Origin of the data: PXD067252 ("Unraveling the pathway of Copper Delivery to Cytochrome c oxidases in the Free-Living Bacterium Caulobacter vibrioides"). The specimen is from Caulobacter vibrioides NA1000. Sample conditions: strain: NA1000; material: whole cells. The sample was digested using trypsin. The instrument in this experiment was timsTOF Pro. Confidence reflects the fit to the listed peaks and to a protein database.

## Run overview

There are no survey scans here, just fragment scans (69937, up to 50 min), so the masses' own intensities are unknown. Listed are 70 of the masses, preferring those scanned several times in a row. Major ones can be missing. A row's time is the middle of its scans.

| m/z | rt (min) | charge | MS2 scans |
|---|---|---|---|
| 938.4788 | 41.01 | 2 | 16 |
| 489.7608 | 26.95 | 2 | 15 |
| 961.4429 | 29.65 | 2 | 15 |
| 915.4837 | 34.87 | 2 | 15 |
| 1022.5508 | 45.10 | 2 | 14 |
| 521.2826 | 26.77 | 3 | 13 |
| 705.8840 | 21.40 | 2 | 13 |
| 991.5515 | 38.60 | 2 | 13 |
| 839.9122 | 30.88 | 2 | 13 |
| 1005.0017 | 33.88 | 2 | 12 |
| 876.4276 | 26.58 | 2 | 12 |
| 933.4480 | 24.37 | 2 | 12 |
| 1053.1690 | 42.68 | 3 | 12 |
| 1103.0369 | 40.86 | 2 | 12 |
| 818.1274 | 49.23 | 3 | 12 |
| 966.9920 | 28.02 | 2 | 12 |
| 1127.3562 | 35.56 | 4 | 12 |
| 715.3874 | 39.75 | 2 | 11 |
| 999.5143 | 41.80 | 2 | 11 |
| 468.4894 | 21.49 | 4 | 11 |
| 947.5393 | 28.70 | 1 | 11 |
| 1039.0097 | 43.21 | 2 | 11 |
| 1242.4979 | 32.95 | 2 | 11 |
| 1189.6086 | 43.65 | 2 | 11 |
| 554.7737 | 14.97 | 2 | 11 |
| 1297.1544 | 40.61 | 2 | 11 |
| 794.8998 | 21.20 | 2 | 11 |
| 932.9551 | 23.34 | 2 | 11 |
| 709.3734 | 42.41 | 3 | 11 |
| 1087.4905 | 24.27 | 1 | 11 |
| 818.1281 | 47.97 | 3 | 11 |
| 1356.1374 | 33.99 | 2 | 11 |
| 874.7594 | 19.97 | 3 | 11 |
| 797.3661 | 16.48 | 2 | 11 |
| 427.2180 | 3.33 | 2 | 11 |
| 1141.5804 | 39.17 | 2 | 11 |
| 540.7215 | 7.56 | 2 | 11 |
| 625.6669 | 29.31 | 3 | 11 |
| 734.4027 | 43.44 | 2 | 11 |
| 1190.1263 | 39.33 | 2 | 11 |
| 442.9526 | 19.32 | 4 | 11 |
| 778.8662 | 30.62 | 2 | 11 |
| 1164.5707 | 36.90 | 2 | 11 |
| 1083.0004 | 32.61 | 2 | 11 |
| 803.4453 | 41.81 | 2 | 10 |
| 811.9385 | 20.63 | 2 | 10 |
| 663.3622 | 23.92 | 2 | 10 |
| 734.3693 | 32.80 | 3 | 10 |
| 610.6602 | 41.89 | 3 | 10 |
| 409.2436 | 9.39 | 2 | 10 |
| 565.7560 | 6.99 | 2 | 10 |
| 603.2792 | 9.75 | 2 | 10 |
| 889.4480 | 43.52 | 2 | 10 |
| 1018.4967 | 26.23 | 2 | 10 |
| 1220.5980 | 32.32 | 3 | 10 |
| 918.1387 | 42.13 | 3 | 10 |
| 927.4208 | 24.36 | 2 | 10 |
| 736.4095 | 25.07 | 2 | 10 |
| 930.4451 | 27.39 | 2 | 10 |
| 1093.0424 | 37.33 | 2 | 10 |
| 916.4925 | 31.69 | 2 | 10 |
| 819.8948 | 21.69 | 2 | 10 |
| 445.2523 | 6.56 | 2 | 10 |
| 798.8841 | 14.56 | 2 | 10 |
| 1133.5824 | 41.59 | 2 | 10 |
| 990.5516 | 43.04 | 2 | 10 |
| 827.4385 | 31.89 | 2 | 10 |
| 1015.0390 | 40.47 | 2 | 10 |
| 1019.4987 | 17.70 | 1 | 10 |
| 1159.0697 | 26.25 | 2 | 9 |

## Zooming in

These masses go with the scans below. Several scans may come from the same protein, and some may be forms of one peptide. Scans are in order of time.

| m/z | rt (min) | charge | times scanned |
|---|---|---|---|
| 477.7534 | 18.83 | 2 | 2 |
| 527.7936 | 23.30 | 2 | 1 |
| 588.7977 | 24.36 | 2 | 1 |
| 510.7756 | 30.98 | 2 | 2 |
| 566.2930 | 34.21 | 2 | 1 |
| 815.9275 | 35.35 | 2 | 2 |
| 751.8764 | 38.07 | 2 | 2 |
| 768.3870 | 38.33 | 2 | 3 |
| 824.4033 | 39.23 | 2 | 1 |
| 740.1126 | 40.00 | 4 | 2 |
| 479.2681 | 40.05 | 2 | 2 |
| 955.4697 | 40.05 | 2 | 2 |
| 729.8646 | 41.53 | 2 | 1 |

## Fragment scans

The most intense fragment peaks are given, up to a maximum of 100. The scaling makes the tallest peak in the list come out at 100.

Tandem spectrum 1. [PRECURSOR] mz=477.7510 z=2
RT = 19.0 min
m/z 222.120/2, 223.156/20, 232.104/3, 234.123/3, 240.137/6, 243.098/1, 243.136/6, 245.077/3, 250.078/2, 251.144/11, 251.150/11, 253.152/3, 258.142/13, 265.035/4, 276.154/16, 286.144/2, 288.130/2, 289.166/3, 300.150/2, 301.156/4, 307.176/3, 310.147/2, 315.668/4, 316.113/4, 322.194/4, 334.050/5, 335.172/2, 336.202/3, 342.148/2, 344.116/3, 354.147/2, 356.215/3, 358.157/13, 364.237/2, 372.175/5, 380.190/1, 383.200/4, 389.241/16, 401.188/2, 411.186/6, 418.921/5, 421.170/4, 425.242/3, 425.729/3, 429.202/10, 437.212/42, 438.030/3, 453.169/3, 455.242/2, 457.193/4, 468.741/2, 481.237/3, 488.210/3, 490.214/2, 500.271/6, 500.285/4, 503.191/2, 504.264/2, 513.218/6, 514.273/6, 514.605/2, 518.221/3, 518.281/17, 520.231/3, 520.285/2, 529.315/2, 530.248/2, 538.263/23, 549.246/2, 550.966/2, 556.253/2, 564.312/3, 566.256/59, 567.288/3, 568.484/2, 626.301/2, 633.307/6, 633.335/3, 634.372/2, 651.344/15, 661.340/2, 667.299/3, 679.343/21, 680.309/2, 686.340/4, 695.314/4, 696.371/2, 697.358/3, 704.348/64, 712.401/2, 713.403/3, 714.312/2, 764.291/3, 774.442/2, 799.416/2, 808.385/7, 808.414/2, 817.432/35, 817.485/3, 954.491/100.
Call: HLADELEK
Confidence in the match: highly likely, 90%
Source protein: Glutathione reductase (CCNA_02387, A0A0H3C9N8)
Ion assignments: 223.156: a2; 243.136: EL internal; 245.077: DE internal; 251.150: b2; 258.142: y2-H2O; 276.154: y2; 316.113: ADE internal; 372.175: ELE internal; 389.241: y3; 437.212: b4; 468.741: precursor-H2O++; 500.271: y4-H2O; 518.281: y4; 538.263: a5; 566.256: b5; 633.307: y5; 651.344: a6; 661.340: b6-H2O; 679.343: b6; 686.340: y6-H2O; 704.348: y6; 799.416: y7-H2O; 808.385: b7; 817.432: y7; 954.491: precursor

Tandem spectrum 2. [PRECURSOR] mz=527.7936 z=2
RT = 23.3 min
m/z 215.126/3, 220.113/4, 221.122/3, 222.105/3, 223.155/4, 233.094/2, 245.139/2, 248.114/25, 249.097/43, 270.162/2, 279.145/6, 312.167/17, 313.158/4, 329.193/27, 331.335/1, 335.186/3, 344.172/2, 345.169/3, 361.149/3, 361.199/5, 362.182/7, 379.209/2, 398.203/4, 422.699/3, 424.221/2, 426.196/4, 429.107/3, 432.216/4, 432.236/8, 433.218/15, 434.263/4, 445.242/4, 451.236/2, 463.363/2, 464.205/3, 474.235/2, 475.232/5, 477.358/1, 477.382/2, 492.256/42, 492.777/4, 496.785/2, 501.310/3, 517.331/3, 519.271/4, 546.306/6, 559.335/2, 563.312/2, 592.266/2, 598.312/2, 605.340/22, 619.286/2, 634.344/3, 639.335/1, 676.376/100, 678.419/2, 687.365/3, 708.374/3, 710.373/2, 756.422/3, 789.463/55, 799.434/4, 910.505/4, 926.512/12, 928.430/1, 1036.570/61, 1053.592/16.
Call: QHIAIYPGR
Confidence in the match: almost certain, 99%
Source protein: YdhG-like domain-containing protein (CCNA_01383, A0A0H3C780)
Ion assignments: 248.114: b2-H2O; 249.097: b2-NH3; 312.167: y3-NH3; 329.193: y3; 361.199: b3-H2O; 362.182: b3-NH3; 379.209: b3; 432.236: b4-H2O; 433.218: b4-NH3; 445.242: AIYP internal; 475.232: y4-NH3; 492.256: y4; 546.306: b5-NH3; 605.340: y5; 676.376: y6; 708.374: b6-H2O; 789.463: y7; 926.512: y8

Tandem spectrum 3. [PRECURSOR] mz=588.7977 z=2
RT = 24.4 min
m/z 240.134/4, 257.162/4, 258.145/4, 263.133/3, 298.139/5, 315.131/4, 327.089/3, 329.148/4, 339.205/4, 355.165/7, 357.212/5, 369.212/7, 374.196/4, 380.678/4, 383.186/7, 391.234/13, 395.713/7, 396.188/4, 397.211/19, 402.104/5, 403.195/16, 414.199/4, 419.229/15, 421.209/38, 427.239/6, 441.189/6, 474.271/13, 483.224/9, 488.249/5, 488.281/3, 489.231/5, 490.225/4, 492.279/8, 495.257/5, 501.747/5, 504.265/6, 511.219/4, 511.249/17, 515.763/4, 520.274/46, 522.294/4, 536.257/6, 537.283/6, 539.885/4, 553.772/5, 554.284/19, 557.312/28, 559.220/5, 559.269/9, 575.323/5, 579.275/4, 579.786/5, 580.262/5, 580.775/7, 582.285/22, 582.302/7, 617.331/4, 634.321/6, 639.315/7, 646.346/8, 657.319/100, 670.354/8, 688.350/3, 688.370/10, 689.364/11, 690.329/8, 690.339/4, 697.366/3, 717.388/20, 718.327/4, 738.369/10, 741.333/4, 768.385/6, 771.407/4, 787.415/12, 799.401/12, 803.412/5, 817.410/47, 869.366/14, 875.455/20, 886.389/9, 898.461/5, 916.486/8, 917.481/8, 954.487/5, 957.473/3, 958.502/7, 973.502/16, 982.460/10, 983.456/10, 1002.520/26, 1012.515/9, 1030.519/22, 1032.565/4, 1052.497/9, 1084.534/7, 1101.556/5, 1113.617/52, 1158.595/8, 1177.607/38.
Call: EKYVPAEVGGAG
Confidence in the match: almost certain, 99%
Source protein: Glutathione reductase (CCNA_02387, A0A0H3C9N8)
Ion assignments: 240.134: b2-H2O; 258.145: b2; 298.139: PAE internal; 391.234: KYV internal; 397.211: VPAE internal; 403.195: b3-H2O; 421.209: b3; 489.231: y6; 492.279: a4; 511.249: PAEVGG internal; 515.763: b10++; 520.274: b4; 579.786: precursor-H2O++; 617.331: b5; 639.315: y8-H2O; 657.319: y8; 670.354: b6-H2O; 688.370: b6; 738.369: y9-H2O; 799.401: b7-H2O; 817.410: b7; 898.461: b8-H2O; 916.486: b8; 973.502: b9; 1002.520: a10; 1012.515: b10-H2O; 1030.519: b10; 1084.534: b11-NH3; 1101.556: b11

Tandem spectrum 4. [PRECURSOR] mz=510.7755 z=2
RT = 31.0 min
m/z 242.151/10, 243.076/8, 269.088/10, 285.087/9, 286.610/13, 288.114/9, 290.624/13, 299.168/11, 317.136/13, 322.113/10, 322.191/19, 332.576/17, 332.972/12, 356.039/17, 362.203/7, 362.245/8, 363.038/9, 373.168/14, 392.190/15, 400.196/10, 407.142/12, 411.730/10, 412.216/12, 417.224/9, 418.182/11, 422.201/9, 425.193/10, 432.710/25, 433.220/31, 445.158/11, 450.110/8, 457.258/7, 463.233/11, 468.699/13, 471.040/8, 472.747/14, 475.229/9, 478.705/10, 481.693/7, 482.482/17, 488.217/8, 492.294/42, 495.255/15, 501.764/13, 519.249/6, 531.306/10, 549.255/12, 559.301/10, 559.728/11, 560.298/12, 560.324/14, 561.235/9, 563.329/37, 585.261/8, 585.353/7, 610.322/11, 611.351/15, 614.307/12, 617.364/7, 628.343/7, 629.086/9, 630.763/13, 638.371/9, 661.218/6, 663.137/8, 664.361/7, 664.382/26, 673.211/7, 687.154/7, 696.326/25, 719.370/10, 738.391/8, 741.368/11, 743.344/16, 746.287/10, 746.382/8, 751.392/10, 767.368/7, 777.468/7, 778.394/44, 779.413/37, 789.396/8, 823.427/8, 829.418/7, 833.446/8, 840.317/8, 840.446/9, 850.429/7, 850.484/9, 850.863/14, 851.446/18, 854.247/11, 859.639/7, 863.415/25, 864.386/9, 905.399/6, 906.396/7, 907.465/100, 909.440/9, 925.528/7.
Call: LGADTAAVFR
Confidence in the match: almost certain, 99%
Source protein: Alpha-methylacyl-CoA racemase (CCNA_02410, A0A0H3C9Q0)
Ion assignments: 242.151: b3; 322.191: y2; 492.294: y4; 501.764: precursor-H2O++; 563.329: y5; 664.382: y6; 779.413: y7; 850.429: y8; 907.465: y9

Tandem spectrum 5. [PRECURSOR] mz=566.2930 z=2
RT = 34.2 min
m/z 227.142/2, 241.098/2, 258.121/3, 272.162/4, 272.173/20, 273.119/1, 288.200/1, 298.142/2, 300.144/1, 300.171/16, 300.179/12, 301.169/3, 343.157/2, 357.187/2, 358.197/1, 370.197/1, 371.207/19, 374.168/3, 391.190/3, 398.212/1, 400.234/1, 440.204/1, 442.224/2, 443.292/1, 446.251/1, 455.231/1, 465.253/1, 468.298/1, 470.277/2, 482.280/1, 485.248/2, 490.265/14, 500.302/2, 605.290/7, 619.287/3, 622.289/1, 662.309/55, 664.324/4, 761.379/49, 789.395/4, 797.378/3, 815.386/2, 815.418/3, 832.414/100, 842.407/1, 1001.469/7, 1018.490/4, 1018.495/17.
Call: IWAVGDVTDR
Confidence in the match: almost certain, 99%
Source protein: Glutathione reductase (CCNA_02387, A0A0H3C9N8)
Ion assignments: 272.173: a2; 273.119: y2-NH3; 300.171: b2; 371.207: b3; 374.168: y3-NH3; 391.190: y3; 470.277: b4; 490.265: y4; 605.290: y5; 662.309: y6; 761.379: y7; 815.386: y8-NH3; 832.414: y8; 1001.469: y9-NH3; 1018.495: y9

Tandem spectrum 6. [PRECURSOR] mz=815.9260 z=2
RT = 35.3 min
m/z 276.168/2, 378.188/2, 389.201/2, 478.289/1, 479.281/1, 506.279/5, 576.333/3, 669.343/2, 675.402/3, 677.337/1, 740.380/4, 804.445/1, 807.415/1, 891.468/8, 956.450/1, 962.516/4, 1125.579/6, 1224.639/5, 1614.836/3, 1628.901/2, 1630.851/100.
Call: KFMVYASEVTSQLK
Confidence in the match: almost certain, 99%
Source protein: Glutathione reductase (CCNA_02387, A0A0H3C9N8)
Ion assignments: 276.168: b2; 389.201: b3-H2O; 506.279: b4; 576.333: y5; 669.343: b5; 675.402: y6; 677.337: b12-H2O++; 740.380: b6; 804.445: y7; 807.415: precursor-NH3++; 891.468: y8; 956.450: b8; 962.516: y9; 1125.579: y10; 1224.639: y11; 1630.851: precursor

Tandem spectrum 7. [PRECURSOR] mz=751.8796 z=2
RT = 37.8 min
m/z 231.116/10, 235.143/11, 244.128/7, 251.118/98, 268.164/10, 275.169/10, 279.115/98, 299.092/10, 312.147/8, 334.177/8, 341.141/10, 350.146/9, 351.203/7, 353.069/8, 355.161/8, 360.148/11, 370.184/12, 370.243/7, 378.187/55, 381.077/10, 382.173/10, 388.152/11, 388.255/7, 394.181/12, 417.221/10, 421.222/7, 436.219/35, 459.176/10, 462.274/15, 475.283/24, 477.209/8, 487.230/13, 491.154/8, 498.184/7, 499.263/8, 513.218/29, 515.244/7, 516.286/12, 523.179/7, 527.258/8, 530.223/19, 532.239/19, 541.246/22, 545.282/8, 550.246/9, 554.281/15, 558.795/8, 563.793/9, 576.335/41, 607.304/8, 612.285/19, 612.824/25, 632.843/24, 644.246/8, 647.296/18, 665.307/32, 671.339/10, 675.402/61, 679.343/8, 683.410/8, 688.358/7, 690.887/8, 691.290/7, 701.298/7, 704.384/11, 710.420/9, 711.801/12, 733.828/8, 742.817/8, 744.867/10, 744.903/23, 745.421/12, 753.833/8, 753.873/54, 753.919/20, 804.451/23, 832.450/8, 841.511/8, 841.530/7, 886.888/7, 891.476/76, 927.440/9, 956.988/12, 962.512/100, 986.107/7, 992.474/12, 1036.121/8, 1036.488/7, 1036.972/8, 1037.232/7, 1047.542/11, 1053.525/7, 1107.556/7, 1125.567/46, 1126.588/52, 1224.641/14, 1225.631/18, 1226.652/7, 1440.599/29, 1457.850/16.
Against scan 6, the neutral mass is about 128.09 Da lighter. The peaks in common include that scan's y5, y6, y7, y8, y9, y10 and y11. Moved by the same mass: that scan's b4 to 378.187 (b3 here), b5 to 541.246 (b4 here), b6 to 612.285 (b5 here).
Call: FMVYASEVTSQLK
Confidence in the match: almost certain, 99%
Source protein: Glutathione reductase (CCNA_02387, A0A0H3C9N8)
Ion assignments: 231.116: MV internal; 251.118: a2; 279.115: b2; 334.177: VYA internal; 370.243: y3-H2O; 378.187: b3; 388.255: y3; 394.181: MVY internal; 475.283: y4; 541.246: b4; 554.281: y10-H2O++; 576.335: y5; 612.285: b5; 612.824: y11++; 675.402: y6; 804.451: y7; 891.476: y8; 927.440: b8; 962.512: y9; 1107.556: y10-H2O; 1125.567: y10; 1224.641: y11

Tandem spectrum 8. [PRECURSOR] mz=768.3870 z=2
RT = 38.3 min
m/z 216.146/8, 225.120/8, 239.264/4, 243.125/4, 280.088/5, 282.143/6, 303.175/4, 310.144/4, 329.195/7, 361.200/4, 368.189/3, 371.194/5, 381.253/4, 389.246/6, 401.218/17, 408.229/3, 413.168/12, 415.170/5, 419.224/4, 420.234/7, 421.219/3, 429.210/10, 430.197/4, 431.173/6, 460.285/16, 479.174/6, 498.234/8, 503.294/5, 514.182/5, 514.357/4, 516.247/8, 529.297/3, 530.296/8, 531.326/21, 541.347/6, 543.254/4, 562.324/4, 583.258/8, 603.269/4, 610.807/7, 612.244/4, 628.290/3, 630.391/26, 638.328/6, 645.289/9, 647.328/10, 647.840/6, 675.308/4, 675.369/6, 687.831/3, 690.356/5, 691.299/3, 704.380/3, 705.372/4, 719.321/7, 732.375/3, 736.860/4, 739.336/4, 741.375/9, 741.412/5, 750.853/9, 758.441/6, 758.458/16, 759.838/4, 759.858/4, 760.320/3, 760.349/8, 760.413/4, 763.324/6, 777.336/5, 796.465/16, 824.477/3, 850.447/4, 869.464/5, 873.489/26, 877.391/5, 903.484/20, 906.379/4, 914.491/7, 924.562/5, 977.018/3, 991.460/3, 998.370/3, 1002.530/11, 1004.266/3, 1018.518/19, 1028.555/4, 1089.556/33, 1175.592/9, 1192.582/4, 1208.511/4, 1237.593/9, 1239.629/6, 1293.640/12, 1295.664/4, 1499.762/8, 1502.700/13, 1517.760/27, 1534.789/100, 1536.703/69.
Call: ELGFSEDQVAALTR
Confidence in the match: almost certain, 99%
Source protein: Alpha-methylacyl-CoA racemase (CCNA_02410, A0A0H3C9Q0)
Ion assignments: 225.120: b2-H2O; 282.143: b3-H2O; 389.246: y3; 429.210: b4-H2O; 460.285: y4; 479.174: FSED internal; 516.247: b5-H2O; 531.326: y5; 630.391: y6; 638.328: y12-H2O++; 645.289: b6-H2O; 647.328: y12++; 741.412: y7-NH3; 758.458: y7; 760.320: b7-H2O; 873.489: y8; 906.379: b8; 1002.530: y9; 1089.556: y10; 1293.640: y12

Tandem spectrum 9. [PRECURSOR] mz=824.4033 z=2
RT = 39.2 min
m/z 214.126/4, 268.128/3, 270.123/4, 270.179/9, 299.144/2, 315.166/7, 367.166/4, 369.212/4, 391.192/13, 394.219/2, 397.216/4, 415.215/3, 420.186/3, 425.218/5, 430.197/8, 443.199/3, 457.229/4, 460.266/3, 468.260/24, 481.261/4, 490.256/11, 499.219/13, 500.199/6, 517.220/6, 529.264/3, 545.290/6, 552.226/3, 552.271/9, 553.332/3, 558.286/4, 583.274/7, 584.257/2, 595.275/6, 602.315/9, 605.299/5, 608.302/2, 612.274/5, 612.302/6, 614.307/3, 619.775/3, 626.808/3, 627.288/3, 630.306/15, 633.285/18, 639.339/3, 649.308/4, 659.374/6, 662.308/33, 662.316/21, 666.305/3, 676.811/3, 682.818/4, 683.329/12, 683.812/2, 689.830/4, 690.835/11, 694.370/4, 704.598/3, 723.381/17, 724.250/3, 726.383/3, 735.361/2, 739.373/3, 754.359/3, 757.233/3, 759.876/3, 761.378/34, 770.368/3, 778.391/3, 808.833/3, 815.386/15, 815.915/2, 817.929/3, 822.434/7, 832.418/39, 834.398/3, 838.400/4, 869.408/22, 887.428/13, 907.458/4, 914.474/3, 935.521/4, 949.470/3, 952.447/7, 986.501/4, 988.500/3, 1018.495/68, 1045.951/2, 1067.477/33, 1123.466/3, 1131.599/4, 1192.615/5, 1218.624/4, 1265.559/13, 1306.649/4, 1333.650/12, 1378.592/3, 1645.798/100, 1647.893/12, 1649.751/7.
Compared with scan 5, this peptide measures about 516.22 Da heavier. The peaks in common include scan 5's y3, y4, y5, y6, y7, y8 and y9. Moved by the same mass: that scan's b3 to 887.428 (b8 here), b4 to 986.501 (b9 here).
Call: TNVDSIWAVGDVTDR
Confidence in the match: almost certain, 99%
Source protein: Glutathione reductase (CCNA_02387, A0A0H3C9N8)
Ion assignments: 315.166: b3; 391.192: y3; 430.197: b4; 490.256: y4; 499.219: b5-H2O; 500.199: b5-NH3; 517.220: b5; 602.315: a6; 605.299: y5; 612.302: b6-H2O; 630.306: b6; 662.308: y6; 761.378: y7; 815.386: precursor-H2O++; 832.418: y8; 869.408: b8-H2O; 887.428: b8; 986.501: b9; 1018.495: y9; 1131.599: y10; 1218.624: y11; 1333.650: y12
Likely also present: VLQDADAIYLEEIR [z=2] - 659.374: y5; 822.434: y6; 935.521: y7; 1192.615: y10

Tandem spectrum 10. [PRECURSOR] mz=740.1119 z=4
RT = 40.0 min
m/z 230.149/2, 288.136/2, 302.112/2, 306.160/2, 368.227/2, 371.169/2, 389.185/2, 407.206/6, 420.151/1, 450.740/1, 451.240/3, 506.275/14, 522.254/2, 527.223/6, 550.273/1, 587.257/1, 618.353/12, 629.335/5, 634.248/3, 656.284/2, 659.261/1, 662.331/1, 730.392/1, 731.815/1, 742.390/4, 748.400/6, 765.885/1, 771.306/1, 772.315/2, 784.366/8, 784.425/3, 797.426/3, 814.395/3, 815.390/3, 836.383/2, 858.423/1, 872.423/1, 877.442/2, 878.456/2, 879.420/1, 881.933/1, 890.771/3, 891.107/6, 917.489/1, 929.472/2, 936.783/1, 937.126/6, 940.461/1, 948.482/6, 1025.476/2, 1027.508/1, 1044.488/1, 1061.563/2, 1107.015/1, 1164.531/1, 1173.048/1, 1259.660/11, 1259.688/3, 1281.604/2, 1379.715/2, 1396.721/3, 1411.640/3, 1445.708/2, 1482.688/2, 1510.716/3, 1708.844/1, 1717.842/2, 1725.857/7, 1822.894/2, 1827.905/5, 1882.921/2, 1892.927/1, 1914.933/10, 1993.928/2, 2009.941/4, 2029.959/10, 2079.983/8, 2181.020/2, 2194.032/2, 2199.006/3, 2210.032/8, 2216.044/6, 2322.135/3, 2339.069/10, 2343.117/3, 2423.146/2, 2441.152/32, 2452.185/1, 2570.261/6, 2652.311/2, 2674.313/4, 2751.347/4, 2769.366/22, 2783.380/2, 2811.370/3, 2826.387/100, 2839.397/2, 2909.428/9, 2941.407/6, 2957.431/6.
Call: MGVTKPQWDSTC(cam)AVHPTLAEELVTMR
Confidence in the match: almost certain, 99%
Source protein: Glutathione reductase (CCNA_02387, A0A0H3C9N8)
Ion assignments: 230.149: TK internal; 288.136: b3; 302.112: WD internal; 306.160: y2; 371.169: b4-H2O; 389.185: b4; 407.206: y3; 420.151: STC(cam)A internal; 506.275: y4; 522.254: b9++; 527.223: PQWD internal; 730.392: y6-H2O; 731.815: b13++; 742.390: b7; 748.400: y6; 814.395: y21+++; 877.442: y7; 890.771: y23+++; 891.107: y23+++ isotope; 948.482: y8; 1025.476: b9-H2O; 1061.563: y9; 1259.660: y11; 1396.721: y12; 1708.844: y15-H2O; 1827.905: y16; 1914.933: y17; 2009.941: b18; 2029.959: y18; 2199.006: y19-NH3; 2210.032: b20; 2216.044: y19; 2339.069: b21; 2423.146: y21-H2O; 2441.152: y21; 2452.185: b22; 2751.347: y24-H2O; 2769.366: y24; 2826.387: y25; 2957.431: precursor

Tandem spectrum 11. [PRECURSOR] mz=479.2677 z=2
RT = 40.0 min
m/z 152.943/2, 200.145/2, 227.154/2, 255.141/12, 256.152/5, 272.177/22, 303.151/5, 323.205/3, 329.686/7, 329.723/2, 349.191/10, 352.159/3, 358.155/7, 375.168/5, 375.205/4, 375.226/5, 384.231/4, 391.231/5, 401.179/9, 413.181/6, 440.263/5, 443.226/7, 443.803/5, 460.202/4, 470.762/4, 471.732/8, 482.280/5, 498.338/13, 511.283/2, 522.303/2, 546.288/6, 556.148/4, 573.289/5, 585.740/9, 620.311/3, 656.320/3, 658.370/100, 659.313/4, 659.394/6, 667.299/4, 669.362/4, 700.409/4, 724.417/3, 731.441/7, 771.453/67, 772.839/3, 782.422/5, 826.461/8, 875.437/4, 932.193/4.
Call: WIC(cam)LLPR
Confidence in the match: almost certain, 99%
Source protein: Alpha-methylacyl-CoA racemase (CCNA_02410, A0A0H3C9Q0)
Ion assignments: 255.141: y2-NH3; 272.177: y2; 329.686: y5++; 460.202: b3; 470.762: precursor-NH3++; 498.338: y4; 573.289: b4; 658.370: y5; 771.453: y6

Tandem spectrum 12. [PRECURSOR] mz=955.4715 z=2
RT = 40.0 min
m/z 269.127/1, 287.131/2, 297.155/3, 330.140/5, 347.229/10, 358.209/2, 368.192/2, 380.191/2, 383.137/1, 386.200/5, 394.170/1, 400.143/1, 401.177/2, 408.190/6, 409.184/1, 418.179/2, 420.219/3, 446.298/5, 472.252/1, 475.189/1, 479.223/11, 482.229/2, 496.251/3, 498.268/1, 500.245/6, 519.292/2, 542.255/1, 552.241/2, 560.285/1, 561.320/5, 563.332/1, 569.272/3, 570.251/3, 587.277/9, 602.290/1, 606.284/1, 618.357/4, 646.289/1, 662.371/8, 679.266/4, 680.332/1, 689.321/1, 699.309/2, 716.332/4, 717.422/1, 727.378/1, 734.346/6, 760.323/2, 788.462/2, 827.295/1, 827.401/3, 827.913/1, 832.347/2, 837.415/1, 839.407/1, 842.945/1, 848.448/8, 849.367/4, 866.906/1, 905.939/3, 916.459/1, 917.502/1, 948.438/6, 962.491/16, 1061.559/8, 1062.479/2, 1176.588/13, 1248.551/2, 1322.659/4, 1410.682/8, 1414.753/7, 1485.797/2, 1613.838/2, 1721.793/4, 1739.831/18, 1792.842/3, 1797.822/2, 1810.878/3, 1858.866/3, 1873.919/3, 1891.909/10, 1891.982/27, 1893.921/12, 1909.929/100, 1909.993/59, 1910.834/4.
Call: VASGANSFDVNWTDVVTK
Confidence in the match: almost certain, 99%
Source protein: non-reducing end alpha-L-arabinofuranosidase (abfA, A0A0H3C6Q9)
Ion assignments: 297.155: b4-H2O; 330.140: SGAN internal; 347.229: y3; 358.209: a5; 368.192: b5-H2O; 386.200: b5; 446.298: y4; 472.252: a6; 482.229: b6-H2O; 500.245: b6; 561.320: y5; 569.272: b7-H2O; 570.251: b7-NH3; 587.277: b7; 662.371: y6; 716.332: b8-H2O; 734.346: b8; 832.347: b9-NH3; 848.448: y7; 849.367: b9; 905.939: y17++; 948.438: b10; 962.491: y8; 1061.559: y9; 1062.479: b11; 1176.588: y10; 1248.551: b12; 1410.682: y12; 1721.793: y16-H2O; 1739.831: y16; 1792.842: y17-H2O; 1810.878: y17; 1909.929: precursor

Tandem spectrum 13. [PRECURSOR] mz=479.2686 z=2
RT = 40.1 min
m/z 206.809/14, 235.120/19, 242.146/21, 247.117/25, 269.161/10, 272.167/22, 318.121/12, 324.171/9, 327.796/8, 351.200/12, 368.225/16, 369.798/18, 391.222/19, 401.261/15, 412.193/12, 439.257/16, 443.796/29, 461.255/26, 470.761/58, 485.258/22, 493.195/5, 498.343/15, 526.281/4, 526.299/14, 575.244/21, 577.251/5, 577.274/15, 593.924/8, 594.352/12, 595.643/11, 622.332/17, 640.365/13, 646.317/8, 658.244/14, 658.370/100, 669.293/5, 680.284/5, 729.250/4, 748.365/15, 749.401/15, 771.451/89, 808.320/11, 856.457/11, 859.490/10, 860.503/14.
The same precursor as scan 11 and at about the same time. Recurring here: scan 11's y4, y5 and y6.
Call: WIC(cam)LLPR
Confidence in the match: highly likely, 95%
Source protein: Alpha-methylacyl-CoA racemase (CCNA_02410, A0A0H3C9Q0)
Ion assignments: 272.167: y2; 368.225: y3-NH3; 470.761: precursor-NH3++; 498.343: y4; 658.370: y5; 771.451: y6

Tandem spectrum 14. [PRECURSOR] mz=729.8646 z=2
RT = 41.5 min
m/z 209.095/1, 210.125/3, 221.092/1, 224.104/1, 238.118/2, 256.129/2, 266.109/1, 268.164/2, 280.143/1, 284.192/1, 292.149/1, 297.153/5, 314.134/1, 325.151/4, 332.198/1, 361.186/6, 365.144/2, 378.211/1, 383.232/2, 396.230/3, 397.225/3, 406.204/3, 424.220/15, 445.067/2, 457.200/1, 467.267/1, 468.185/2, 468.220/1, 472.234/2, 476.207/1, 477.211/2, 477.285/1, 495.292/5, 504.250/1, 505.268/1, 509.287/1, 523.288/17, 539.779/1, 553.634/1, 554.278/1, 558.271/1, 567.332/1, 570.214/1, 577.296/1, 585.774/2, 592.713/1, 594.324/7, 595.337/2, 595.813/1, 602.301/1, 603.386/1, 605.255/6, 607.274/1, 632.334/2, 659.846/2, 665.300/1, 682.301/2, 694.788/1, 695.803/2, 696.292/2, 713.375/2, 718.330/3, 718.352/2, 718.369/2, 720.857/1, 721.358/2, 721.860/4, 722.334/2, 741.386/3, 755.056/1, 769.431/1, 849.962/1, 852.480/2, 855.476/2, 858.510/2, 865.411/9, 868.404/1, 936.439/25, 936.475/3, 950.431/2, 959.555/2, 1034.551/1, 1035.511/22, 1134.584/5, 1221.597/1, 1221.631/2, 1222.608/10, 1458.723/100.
Call: unknown

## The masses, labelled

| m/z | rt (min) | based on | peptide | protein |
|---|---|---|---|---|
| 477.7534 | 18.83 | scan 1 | HLADELEK | Glutathione reductase (A0A0H3C9N8) |
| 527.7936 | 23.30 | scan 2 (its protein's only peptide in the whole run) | QHIAIYPGR | YdhG-like domain-containing protein (A0A0H3C780) (rests on one peptide) |
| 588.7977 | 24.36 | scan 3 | EKYVPAEVGGAG | Glutathione reductase (A0A0H3C9N8) |
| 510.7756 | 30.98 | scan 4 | LGADTAAVFR | Alpha-methylacyl-CoA racemase (A0A0H3C9Q0) |
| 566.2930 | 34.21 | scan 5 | IWAVGDVTDR | Glutathione reductase (A0A0H3C9N8) |
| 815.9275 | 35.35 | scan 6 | KFMVYASEVTSQLK | Glutathione reductase (A0A0H3C9N8) |
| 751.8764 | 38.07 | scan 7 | FMVYASEVTSQLK | Glutathione reductase (A0A0H3C9N8) |
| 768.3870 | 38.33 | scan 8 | ELGFSEDQVAALTR | Alpha-methylacyl-CoA racemase (A0A0H3C9Q0) |
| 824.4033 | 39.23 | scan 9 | TNVDSIWAVGDVTDR | Glutathione reductase (A0A0H3C9N8) |
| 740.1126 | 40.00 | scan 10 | MGVTKPQWDSTC(cam)AVHPTLAEELVTMR | Glutathione reductase (A0A0H3C9N8) |
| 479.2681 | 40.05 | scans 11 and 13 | WIC(cam)LLPR | Alpha-methylacyl-CoA racemase (A0A0H3C9Q0) |
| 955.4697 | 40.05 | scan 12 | VASGANSFDVNWTDVVTK | abfA |
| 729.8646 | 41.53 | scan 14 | unlabelled | - |

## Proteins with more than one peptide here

- Scans 1, 3, 5, 6, 7, 9 and 10: 7 peptides of Glutathione reductase (CCNA_02387, A0A0H3C9N8). These scans cover residues 52-65, 220-227, 300-314 and 429-466 of its 466 residues.
- Scans 4, 8, 11 and 13: 3 peptides of Alpha-methylacyl-CoA racemase (CCNA_02410, A0A0H3C9Q0). These scans cover residues 244-250 and 369-392 of its 396 residues.